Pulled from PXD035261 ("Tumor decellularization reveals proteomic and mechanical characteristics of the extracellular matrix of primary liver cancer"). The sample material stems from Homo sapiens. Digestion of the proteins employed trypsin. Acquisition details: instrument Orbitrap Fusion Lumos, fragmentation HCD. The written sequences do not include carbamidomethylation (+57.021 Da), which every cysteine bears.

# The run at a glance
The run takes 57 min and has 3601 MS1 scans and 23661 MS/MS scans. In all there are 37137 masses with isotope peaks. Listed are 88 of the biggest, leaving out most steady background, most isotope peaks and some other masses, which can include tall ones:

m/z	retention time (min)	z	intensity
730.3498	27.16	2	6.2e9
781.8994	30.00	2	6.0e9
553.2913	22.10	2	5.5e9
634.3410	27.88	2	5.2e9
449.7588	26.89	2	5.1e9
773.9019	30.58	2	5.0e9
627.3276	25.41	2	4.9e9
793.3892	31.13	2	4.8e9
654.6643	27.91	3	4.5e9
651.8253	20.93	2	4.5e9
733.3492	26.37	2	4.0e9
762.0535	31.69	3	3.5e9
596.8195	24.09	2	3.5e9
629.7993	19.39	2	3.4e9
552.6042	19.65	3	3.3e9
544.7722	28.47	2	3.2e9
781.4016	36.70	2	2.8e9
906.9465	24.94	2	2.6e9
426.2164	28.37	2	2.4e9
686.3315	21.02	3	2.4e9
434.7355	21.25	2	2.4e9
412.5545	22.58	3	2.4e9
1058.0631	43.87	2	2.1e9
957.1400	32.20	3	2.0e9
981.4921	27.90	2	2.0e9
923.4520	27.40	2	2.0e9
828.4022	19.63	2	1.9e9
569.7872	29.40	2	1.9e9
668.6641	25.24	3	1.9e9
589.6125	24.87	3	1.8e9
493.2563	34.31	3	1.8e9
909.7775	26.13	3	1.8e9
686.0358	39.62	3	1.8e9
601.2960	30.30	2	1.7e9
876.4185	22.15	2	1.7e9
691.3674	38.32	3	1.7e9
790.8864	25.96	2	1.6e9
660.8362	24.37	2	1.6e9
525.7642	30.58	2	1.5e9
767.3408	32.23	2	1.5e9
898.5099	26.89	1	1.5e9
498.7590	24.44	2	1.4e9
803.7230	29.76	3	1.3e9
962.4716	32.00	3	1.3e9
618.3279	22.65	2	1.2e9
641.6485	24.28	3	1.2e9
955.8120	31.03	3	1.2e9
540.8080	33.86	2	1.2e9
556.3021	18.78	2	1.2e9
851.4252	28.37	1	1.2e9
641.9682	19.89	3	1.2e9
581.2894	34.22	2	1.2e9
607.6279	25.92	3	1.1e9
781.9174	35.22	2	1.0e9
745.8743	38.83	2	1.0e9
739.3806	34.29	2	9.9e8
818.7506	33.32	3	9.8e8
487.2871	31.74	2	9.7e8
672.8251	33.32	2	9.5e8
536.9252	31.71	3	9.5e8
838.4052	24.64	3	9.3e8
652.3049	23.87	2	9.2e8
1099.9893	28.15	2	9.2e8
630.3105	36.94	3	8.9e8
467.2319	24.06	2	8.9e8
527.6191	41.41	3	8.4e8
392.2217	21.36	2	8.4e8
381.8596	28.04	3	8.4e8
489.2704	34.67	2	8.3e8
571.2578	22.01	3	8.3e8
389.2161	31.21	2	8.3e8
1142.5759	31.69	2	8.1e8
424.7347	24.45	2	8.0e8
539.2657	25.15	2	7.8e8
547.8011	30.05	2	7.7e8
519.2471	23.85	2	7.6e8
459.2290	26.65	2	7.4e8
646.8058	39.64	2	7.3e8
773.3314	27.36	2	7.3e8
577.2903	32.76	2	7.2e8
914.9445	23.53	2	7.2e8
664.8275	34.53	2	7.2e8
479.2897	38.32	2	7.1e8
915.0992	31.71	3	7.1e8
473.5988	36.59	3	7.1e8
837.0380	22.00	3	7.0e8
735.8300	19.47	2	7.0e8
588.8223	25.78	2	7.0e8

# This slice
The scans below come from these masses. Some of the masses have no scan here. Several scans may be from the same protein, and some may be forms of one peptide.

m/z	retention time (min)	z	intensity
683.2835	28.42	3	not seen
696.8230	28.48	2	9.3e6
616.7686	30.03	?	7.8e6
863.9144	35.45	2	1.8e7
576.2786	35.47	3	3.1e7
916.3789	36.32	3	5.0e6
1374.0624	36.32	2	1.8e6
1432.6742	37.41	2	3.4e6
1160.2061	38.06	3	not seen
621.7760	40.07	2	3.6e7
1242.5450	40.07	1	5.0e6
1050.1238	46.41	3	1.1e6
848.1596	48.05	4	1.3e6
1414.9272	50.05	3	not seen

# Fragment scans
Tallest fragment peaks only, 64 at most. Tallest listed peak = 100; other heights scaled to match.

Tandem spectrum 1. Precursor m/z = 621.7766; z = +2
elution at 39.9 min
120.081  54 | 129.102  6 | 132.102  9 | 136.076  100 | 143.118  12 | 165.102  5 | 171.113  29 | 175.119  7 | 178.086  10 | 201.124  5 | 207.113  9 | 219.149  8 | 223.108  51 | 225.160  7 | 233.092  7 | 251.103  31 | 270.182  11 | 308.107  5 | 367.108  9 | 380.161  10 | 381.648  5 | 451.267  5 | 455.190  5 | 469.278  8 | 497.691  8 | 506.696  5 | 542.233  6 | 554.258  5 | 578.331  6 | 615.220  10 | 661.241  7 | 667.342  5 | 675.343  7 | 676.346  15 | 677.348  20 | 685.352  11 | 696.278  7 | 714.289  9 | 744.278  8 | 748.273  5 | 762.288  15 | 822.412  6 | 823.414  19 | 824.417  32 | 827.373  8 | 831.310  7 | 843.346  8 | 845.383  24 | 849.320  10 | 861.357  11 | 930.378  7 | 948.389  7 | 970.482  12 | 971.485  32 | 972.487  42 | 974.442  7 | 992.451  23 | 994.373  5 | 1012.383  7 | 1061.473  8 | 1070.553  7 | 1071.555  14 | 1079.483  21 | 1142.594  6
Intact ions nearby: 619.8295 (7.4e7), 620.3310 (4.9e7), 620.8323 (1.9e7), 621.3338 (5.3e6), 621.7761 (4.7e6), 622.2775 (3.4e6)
First choice: YSFCTDHTVL (prob. 99%)
Protein: Fibronectin (FN1, P02751)
Identified fragments:
132.102 → y1
469.278 → y4
685.352 → y6
845.383 → y7
992.451 → y8
1079.483 → y9
251.103 → b2
1012.383 → b8
506.696 → b8^2
451.267 → y4-18
667.342 → y6-18
827.373 → y7-18
974.442 → y8-18
1061.473 → y9-18
233.092 → b2-18
380.161 → b3-18
994.373 → b8-18
497.691 → b8-18^2
223.108 → a2
201.124 → internal TV
308.107 → internal FC
455.190 → internal TDHT
120.081 → immonium F
136.076 → immonium Y

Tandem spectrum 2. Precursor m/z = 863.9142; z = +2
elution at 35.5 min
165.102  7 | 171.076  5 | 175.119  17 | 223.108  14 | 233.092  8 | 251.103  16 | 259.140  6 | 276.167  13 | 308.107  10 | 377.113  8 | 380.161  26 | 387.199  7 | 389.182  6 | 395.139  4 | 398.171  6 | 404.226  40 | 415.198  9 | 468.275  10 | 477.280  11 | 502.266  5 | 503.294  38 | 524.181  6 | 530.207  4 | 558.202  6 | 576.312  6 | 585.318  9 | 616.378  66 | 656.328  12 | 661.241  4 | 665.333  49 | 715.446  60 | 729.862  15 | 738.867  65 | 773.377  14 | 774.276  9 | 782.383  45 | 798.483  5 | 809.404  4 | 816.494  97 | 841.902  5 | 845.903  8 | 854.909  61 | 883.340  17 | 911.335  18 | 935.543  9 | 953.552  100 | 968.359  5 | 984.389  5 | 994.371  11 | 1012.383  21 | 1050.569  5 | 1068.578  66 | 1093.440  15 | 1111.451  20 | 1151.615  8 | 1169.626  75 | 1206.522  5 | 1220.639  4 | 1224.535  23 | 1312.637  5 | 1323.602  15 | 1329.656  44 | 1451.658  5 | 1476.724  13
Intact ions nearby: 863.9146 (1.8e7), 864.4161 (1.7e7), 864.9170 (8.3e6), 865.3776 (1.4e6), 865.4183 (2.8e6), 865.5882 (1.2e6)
Compared with scan 1, the neutral mass is about 484.28 Da heavier. The peaks in common include that scan's b2 and b8. Moved by the same mass: scan 1's y1 to 616.378 (y5 here), y4 to 953.552 (y8 here), y6 to 1169.626 (y10 here), y7 to 1329.656 (y11 here), y8 to 1476.724 (y12 here).
First choice: YSFCTDHTVLVQTR (prob. 99%)
Protein: Fibronectin (FN1, P02751)
Identified fragments:
175.119 → y1
276.167 → y2
404.226 → y3
503.294 → y4
616.378 → y5
715.446 → y6
816.494 → y7
953.552 → y8
477.280 → y8^2
1068.578 → y9
1169.626 → y10
585.318 → y10^2
1329.656 → y11
665.333 → y11^2
1476.724 → y12
738.867 → y12^2
782.383 → y13^2
251.103 → b2
398.171 → b3
558.202 → b4
774.276 → b6
911.335 → b7
1012.383 → b8
1111.451 → b9
1224.535 → b10
1323.602 → b11
1451.658 → b12
259.140 → y2-17
387.199 → y3-17
798.483 → y7-18
935.543 → y8-18
468.275 → y8-18^2
1050.569 → y9-18
1151.615 → y10-18
576.312 → y10-18^2
1312.637 → y11-17
656.328 → y11-18^2
729.862 → y12-18^2
773.377 → y13-18^2
233.092 → b2-18
380.161 → b3-18
994.371 → b8-18
1093.440 → b9-18
1206.522 → b10-18
223.108 → a2
530.207 → a4
883.340 → a7
984.389 → a8
854.909 → prec-18^2
308.107 → internal FC
377.113 → internal CTD
395.139 → internal SFC
524.181 → internal FCTD

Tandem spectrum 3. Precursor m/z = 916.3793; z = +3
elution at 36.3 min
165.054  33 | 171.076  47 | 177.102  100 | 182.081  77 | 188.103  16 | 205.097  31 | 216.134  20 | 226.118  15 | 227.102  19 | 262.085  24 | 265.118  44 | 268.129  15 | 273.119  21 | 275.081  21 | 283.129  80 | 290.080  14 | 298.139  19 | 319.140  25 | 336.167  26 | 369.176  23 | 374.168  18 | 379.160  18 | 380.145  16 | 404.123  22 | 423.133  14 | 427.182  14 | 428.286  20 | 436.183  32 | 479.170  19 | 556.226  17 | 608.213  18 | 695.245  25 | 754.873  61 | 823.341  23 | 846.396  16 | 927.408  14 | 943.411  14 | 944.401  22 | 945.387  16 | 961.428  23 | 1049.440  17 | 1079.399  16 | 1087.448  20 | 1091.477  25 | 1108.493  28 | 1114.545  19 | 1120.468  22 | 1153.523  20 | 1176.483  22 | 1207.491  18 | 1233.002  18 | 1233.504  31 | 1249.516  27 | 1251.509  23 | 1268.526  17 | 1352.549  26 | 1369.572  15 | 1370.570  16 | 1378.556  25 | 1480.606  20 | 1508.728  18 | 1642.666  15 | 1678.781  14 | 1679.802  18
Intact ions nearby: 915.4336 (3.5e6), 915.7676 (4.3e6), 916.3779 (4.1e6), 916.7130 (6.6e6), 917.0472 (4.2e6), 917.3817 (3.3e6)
First choice: GFNCESKPEAEETCFDKYTGNTY (prob. 99%)
Protein: Fibronectin (FN1, P02751)
Identified fragments:
182.081 → y1
283.129 → y2
846.396 → y7
961.428 → y8
1108.493 → y9
1268.526 → y10
1369.572 → y11
205.097 → b2
319.140 → b3
479.170 → b4
608.213 → b5
695.245 → b6
823.341 → b7
1049.440 → b9
1120.468 → b10
1249.516 → b11
1378.556 → b12
1233.002 → b21^2
265.118 → y2-18
379.160 → y3-18
380.145 → y3-17
436.183 → y4-18
943.411 → y8-18
944.401 → y8-17
1091.477 → y9-17
1251.509 → y10-17
1352.549 → y11-17
1480.606 → y12-18
177.102 → a2
216.134 → internal SK
227.102 → internal PE
262.085 → internal TC
273.119 → internal TGN
275.081 → internal NC
290.080 → internal CE
298.139 → internal PEA
374.168 → internal TGNT
404.123 → internal NCE
423.133 → internal CFD
427.182 → internal PEAE
556.226 → internal PEAEE
1233.504 → b21^2 iso1
1370.570 → y11 iso1

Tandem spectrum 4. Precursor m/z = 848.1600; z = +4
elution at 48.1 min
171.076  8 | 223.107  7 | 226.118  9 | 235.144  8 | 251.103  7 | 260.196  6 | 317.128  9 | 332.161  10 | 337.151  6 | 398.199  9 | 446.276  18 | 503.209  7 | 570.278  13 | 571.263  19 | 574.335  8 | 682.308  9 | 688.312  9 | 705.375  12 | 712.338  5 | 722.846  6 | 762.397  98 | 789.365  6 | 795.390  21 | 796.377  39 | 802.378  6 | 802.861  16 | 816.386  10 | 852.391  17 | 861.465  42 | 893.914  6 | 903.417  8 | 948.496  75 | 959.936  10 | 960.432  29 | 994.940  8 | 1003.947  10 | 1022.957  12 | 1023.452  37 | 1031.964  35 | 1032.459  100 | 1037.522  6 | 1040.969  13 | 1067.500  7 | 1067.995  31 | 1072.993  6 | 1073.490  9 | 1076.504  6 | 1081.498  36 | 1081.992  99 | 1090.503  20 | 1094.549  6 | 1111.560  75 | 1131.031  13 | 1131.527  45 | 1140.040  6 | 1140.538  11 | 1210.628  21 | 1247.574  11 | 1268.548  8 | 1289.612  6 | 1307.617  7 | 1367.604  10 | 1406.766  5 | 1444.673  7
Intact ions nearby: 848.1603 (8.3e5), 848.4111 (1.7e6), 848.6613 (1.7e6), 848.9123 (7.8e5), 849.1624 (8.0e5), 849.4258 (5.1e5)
First choice: QPQPHPQPPPYGHCVTDSGVVYSVGMQWLK (prob. 90%)
Protein: Fibronectin (FN1, P02751)
Identified fragments:
260.196 → y2
446.276 → y3
574.335 → y4
705.375 → y5
762.397 → y6
861.465 → y7
948.496 → y8
1111.560 → y9
1210.628 → y10
226.118 → b2
1040.969 → b19^2
1090.503 → b20^2
1140.040 → b21^2
337.151 → b3-17
570.278 → b5-18
571.263 → b5-17
795.390 → b7-18
796.377 → b7-17
398.199 → b7-18^2
1307.617 → b12-17
1444.673 → b13-17
722.846 → b13-17^2
802.861 → b14-17^2
852.391 → b15-17^2
959.936 → b17-18^2
960.432 → b17-17^2
1003.947 → b18-17^2
1031.964 → b19-18^2
1032.459 → b19-17^2
1081.498 → b20-18^2
1081.992 → b20-17^2
1131.031 → b21-18^2
1131.527 → b21-17^2
223.107 → internal YS-28
251.103 → internal YS
317.128 → internal GMQ
503.209 → internal GMQW
1140.538 → b21^2 iso1

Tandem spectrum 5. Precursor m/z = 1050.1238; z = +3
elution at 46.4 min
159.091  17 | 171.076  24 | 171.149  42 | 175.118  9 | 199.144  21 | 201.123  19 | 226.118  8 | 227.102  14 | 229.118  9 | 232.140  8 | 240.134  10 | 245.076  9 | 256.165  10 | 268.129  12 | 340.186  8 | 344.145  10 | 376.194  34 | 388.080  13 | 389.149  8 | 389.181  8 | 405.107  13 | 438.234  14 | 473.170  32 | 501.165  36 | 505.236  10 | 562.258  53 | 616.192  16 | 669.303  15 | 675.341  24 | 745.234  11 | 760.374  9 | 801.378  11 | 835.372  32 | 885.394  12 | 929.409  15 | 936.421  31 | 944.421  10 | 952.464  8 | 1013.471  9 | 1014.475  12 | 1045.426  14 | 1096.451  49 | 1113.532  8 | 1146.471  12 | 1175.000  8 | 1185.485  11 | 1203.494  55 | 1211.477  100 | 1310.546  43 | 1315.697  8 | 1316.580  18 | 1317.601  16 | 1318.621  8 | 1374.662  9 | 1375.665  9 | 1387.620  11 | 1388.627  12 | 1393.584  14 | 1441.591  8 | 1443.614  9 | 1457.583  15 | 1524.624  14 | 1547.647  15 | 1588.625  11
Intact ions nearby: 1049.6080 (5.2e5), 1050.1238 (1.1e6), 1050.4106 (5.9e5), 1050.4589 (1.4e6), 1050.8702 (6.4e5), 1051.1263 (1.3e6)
First choice: VVGETWEKPYQGWMM(ox)VDCTCLGEGSGR (prob. 55%); alternatively VVGETWEKPYQGWM(ox)MVDCTCLGEGSGR (prob. 40%)
Same sequence; the site is what is uncertain.
Protein: Fibronectin (FN1, P02751)
Identified fragments under the best match:
175.118 → y1
232.140 → y2
376.194 → y4
505.236 → y5
562.258 → y6
675.341 → y7
835.372 → y8
936.421 → y9
1096.451 → y10
1211.477 → y11
1310.546 → y12
1457.583 → y13
1588.625 → y14
199.144 → b2
256.165 → b3
801.378 → b7
1374.662 → b12
1393.584 → y13-64
1524.624 → y14-64
171.149 → a2
389.181 → internal PYQ
159.091 → immonium W
1375.665 → b12 iso1

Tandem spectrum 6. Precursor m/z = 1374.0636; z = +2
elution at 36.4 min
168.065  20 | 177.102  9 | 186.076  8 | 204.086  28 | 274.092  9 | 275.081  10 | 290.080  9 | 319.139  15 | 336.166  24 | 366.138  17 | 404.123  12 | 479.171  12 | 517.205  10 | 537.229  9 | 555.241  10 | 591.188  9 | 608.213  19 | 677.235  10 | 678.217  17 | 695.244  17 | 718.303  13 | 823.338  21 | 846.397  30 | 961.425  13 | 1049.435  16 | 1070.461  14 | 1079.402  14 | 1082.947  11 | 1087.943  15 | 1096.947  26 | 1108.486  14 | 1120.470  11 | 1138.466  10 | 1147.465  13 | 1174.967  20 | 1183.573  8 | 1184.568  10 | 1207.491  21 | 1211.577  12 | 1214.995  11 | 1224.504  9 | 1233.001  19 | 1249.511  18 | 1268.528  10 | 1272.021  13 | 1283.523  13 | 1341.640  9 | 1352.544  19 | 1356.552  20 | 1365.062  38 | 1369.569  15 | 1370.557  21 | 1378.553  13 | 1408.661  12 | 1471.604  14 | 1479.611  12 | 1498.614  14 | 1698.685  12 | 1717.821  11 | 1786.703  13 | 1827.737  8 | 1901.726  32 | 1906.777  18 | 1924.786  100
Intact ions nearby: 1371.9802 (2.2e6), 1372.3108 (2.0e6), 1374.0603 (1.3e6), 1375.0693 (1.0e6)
The same neutral mass as scan 3, in a different charge state and at about the same time. Shared peaks include that scan's b11, b12, b21^2, y7, y8, y9, y10 and y11.
First choice: GFNCESKPEAEETCFDKYTGNTY (prob. 99%)
Protein: Fibronectin (FN1, P02751)
Identified fragments:
555.241 → y5
718.303 → y6
846.397 → y7
961.425 → y8
1108.486 → y9
1268.528 → y10
1369.569 → y11
1498.614 → y12
1698.685 → y14
1827.737 → y15
1924.786 → y16
1070.461 → y18^2
1214.995 → y20^2
1272.021 → y21^2
319.139 → b3
479.171 → b4
608.213 → b5
695.244 → b6
823.338 → b7
1049.435 → b9
1120.470 → b10
1249.511 → b11
1378.553 → b12
1479.611 → b13
1786.703 → b15
1901.726 → b16
1096.947 → b18^2
1147.465 → b19^2
1233.001 → b21^2
1283.523 → b22^2
537.229 → y5-18
1352.544 → y11-17
1906.777 → y16-18
591.188 → b5-17
677.235 → b6-18
678.217 → b6-17
1087.943 → b18-18^2
1138.466 → b19-18^2
177.102 → a2
1365.062 → prec-18^2
275.081 → internal NC
290.080 → internal CE
404.123 → internal NCE

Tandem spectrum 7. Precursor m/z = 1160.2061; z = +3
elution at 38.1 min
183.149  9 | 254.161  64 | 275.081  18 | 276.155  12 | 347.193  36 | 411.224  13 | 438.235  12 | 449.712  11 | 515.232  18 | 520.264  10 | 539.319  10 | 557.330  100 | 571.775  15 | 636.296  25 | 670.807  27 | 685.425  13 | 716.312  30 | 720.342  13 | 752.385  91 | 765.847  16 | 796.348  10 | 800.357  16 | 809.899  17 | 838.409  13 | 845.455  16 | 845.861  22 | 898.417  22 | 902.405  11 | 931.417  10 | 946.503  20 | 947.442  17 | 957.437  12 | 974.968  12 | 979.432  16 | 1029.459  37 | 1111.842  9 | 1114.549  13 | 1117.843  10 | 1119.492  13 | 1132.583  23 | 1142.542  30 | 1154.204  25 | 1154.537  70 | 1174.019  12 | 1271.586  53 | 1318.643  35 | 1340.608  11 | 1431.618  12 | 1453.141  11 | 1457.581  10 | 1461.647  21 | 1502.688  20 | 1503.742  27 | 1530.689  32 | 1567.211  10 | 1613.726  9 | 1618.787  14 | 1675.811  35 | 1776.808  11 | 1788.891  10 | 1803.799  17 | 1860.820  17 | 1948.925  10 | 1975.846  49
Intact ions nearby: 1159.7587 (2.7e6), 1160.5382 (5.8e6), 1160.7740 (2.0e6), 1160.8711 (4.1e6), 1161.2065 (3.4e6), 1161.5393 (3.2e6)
First choice: RPHETGGYMLECVCLGN(deam)GKGEWTCKPIAEK (prob. 99%)
Protein: Fibronectin (FN1, P02751)
Identified fragments:
276.155 → y2
347.193 → y3
557.330 → y5
685.425 → y6
845.455 → y7
946.503 → y8
1132.583 → y9
1318.643 → y11
752.385 → y13^2
1618.787 → y14
809.899 → y14^2
1675.811 → y15
838.409 → y15^2
1788.891 → y16
1948.925 → y17
974.968 → y17^2
254.161 → b2
520.264 → b4
898.417 → b8
449.712 → b8^2
1029.459 → b9
515.232 → b9^2
1142.542 → b10
571.775 → b10^2
1271.586 → b11
636.296 → b11^2
1431.618 → b12
716.312 → b12^2
1530.689 → b13
765.847 → b13^2
845.861 → b14^2
1803.799 → b15
902.405 → b15^2
1860.820 → b16
1975.846 → b17
1174.019 → b21^2
1461.647 → b25^2
539.319 → y5-18
1453.141 → b25-17^2
1114.549 → a10
1502.688 → a13
1154.204 → prec-18^3
1154.537 → prec-17^3
411.224 → internal PIAE

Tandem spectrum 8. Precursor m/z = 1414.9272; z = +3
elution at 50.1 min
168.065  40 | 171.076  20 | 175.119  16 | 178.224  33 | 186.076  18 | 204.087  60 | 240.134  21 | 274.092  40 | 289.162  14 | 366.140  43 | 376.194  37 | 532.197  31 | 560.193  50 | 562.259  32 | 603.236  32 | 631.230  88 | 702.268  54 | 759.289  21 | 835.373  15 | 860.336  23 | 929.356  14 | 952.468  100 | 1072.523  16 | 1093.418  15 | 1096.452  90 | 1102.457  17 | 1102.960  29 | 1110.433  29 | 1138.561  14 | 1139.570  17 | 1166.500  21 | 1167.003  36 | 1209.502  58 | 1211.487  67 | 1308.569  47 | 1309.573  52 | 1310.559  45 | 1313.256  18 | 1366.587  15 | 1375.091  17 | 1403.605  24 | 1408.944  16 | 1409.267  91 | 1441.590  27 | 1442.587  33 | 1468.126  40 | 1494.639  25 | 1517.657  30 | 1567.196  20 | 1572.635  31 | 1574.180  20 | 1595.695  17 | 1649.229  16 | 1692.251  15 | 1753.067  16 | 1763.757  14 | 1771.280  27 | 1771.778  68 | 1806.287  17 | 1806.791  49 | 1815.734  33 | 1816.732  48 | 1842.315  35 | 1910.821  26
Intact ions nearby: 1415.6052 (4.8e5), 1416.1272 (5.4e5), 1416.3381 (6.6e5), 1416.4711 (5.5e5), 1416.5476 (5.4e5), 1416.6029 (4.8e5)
First choice: CFDHAAGTSYVVGETWEKPYQ(deam)GWMMVDCTCLGEGSGR (prob. 90%)
Protein: Fibronectin (FN1, P02751)
Identified fragments:
175.119 → y1
376.194 → y4
562.259 → y6
835.373 → y8
1096.452 → y10
1211.487 → y11
1310.559 → y12
1441.590 → y13
1572.635 → y14
1815.734 → y16
1102.960 → y19^2
1167.003 → y20^2
1375.091 → y23^2
1468.126 → y25^2
1517.657 → y26^2
1567.196 → y27^2
1692.251 → y29^2
1771.280 → y31^2
1806.791 → y32^2
1842.315 → y33^2
560.193 → b4
631.230 → b5
702.268 → b6
759.289 → b7
860.336 → b8
1110.433 → b10
1209.502 → b11
1308.569 → b12
1494.639 → b14
1595.695 → b15
1910.821 → b17
1574.180 → b27^2
1366.587 → y23-17^2
929.356 → b9-18
1763.757 → b16-18
532.197 → a4
603.236 → a5
1408.944 → prec-18^3
1409.267 → prec-17^3
1309.573 → b12 iso1
1442.587 → y13 iso1
1771.778 → y31^2 iso1
1816.732 → y16 iso1

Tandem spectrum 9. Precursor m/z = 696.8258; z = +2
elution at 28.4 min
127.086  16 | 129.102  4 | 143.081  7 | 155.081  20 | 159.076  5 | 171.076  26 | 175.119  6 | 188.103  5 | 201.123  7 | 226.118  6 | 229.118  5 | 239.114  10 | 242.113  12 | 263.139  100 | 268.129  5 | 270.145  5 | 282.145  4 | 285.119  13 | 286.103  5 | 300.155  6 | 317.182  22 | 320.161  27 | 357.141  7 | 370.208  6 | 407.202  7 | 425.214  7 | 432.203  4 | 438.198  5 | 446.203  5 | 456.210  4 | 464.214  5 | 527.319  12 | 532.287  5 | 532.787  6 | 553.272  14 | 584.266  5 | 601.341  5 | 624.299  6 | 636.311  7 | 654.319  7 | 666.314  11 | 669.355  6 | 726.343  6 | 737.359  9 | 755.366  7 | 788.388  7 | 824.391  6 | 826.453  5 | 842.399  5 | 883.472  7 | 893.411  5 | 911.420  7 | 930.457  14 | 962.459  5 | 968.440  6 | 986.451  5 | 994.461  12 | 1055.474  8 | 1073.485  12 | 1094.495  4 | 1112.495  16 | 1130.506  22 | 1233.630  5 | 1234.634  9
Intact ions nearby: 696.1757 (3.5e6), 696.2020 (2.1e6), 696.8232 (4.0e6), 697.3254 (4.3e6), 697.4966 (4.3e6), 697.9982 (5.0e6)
First choice: HTSVQTTSSGSGPF (prob. 99%)
Protein: Fibronectin (FN1, P02751)
Identified fragments:
263.139 → y2
320.161 → y3
464.214 → y5
968.440 → y10
239.114 → b2
425.214 → b4
553.272 → b5
654.319 → b6
755.366 → b7
842.399 → b8
986.451 → b10
1073.485 → b11
1130.506 → b12
446.203 → y5-18
407.202 → b4-18
636.311 → b6-18
737.359 → b7-18
824.391 → b8-18
911.420 → b9-18
456.210 → b9-18^2
1055.474 → b11-18
1112.495 → b12-18
127.086 → internal GP-28
155.081 → internal GP
242.113 → internal SGP

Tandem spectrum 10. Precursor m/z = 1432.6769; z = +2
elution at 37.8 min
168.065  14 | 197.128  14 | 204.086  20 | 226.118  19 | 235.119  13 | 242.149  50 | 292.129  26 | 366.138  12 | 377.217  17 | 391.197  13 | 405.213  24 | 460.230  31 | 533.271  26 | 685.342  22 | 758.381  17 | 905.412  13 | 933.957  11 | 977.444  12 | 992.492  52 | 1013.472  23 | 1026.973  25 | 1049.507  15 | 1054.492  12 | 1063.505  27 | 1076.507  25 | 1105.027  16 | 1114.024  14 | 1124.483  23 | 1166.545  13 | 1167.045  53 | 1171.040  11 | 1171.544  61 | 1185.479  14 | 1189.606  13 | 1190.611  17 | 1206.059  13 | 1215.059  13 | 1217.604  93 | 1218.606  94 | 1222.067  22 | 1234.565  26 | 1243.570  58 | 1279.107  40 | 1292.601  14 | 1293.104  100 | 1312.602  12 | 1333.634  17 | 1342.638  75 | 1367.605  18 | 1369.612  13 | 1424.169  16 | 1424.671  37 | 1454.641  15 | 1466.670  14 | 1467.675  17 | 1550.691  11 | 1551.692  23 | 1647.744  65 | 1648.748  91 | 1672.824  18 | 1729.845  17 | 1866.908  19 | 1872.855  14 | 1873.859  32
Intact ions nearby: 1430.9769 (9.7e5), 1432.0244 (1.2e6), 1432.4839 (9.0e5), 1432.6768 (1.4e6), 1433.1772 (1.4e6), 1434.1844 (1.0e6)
First choice: AAVYQPQPHPQPPPYGHCVTDSGVVY (prob. 90%)
Protein: Fibronectin (FN1, P02751)
Identified fragments:
1550.691 → y14
1647.744 → y15
1872.855 → y17
1166.545 → y21^2
242.149 → b3
405.213 → b4
533.271 → b5
758.381 → b7
992.492 → b9
1217.604 → b11
1013.472 → b18^2
1171.040 → b21^2
1292.601 → b24^2
1222.067 → y22-17^2
1054.492 → b19-17^2
1234.565 → b23-17^2
1333.634 → b25-17^2
377.217 → a4
1189.606 → a11
1424.169 → prec-17^2
391.197 → internal VYQ
460.230 → internal PQPH
685.342 → internal PQPHPQ
1190.611 → a11 iso1
1218.606 → b11 iso1
1424.671 → prec-17^2 iso1
1648.748 → y15 iso1

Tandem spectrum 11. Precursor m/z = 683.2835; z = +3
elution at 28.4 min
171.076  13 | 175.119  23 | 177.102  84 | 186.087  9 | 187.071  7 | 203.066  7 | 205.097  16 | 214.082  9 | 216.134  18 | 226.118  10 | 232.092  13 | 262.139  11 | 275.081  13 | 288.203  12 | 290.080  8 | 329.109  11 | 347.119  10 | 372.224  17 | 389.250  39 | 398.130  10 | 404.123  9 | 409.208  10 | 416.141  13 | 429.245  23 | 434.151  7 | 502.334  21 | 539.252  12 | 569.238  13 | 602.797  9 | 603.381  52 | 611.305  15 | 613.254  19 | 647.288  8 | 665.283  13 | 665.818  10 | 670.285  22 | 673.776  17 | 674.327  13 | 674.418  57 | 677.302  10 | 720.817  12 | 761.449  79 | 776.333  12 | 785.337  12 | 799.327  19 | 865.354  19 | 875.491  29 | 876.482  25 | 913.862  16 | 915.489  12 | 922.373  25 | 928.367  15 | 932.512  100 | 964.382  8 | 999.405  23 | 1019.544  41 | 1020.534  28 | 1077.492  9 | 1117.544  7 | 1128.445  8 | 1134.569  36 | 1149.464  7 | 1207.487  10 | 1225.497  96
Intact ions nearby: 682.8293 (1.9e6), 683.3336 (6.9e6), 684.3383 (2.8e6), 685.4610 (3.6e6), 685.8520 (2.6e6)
Against scan 6, this peptide measures about 699.28 Da lighter. Shifted by that mass: that scan's y8 to 262.139 (y2 here), y9 to 409.208 (y3 here), y10 to 569.238 (y4 here), y11 to 670.285 (y5 here), y12 to 799.327 (y6 here).
First choice: GFNCESKPEAEETCFDK (prob. 99%)
Protein: Fibronectin (FN1, P02751)
Identified fragments:
262.139 → y2
409.208 → y3
569.238 → y4
670.285 → y5
799.327 → y6
928.367 → y7
999.405 → y8
1128.445 → y9
1225.497 → y10
613.254 → y10^2
677.302 → y11^2
720.817 → y12^2
785.337 → y13^2
865.354 → y14^2
922.373 → y15^2
205.097 → b2
1207.487 → y10-18
776.333 → y13-18^2
913.862 → y15-17^2
177.102 → a2
404.123 → internal NCE

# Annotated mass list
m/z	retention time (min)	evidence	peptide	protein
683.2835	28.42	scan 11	GFNCESKPEAEETCFDK	FN1
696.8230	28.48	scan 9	HTSVQTTSSGSGPF	FN1
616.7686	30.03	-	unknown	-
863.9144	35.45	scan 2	YSFCTDHTVLVQTR	FN1
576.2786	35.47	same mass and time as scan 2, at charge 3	YSFCTDHTVLVQTR	FN1
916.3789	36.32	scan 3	GFNCESKPEAEETCFDKYTGNTY	FN1
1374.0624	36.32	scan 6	GFNCESKPEAEETCFDKYTGNTY	FN1
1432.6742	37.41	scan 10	AAVYQPQPHPQPPPYGHCVTDSGVVY	FN1
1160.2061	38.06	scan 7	RPHETGGYMLECVCLGN(deam)GKGEWTCKPIAEK	FN1
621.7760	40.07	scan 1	YSFCTDHTVL	FN1
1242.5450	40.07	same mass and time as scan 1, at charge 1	YSFCTDHTVL	FN1
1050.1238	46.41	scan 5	VVGETWEKPYQGWMM(ox)VDCTCLGEGSGR (site uncertain)	FN1
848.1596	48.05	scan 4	QPQPHPQPPPYGHCVTDSGVVYSVGMQWLK	FN1
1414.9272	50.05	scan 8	CFDHAAGTSYVVGETWEKPYQ(deam)GWMMVDCTCLGEGSGR	FN1

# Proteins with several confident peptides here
- Scans 1, 2, 3, 4, 5, 6, 7, 8, 9, 10 and 11: 10 peptides of Fibronectin (FN1, P02751). These scans cover residues 84-106, 156-222, 273-286, 291-324 and 398-411 of its 2477 residues.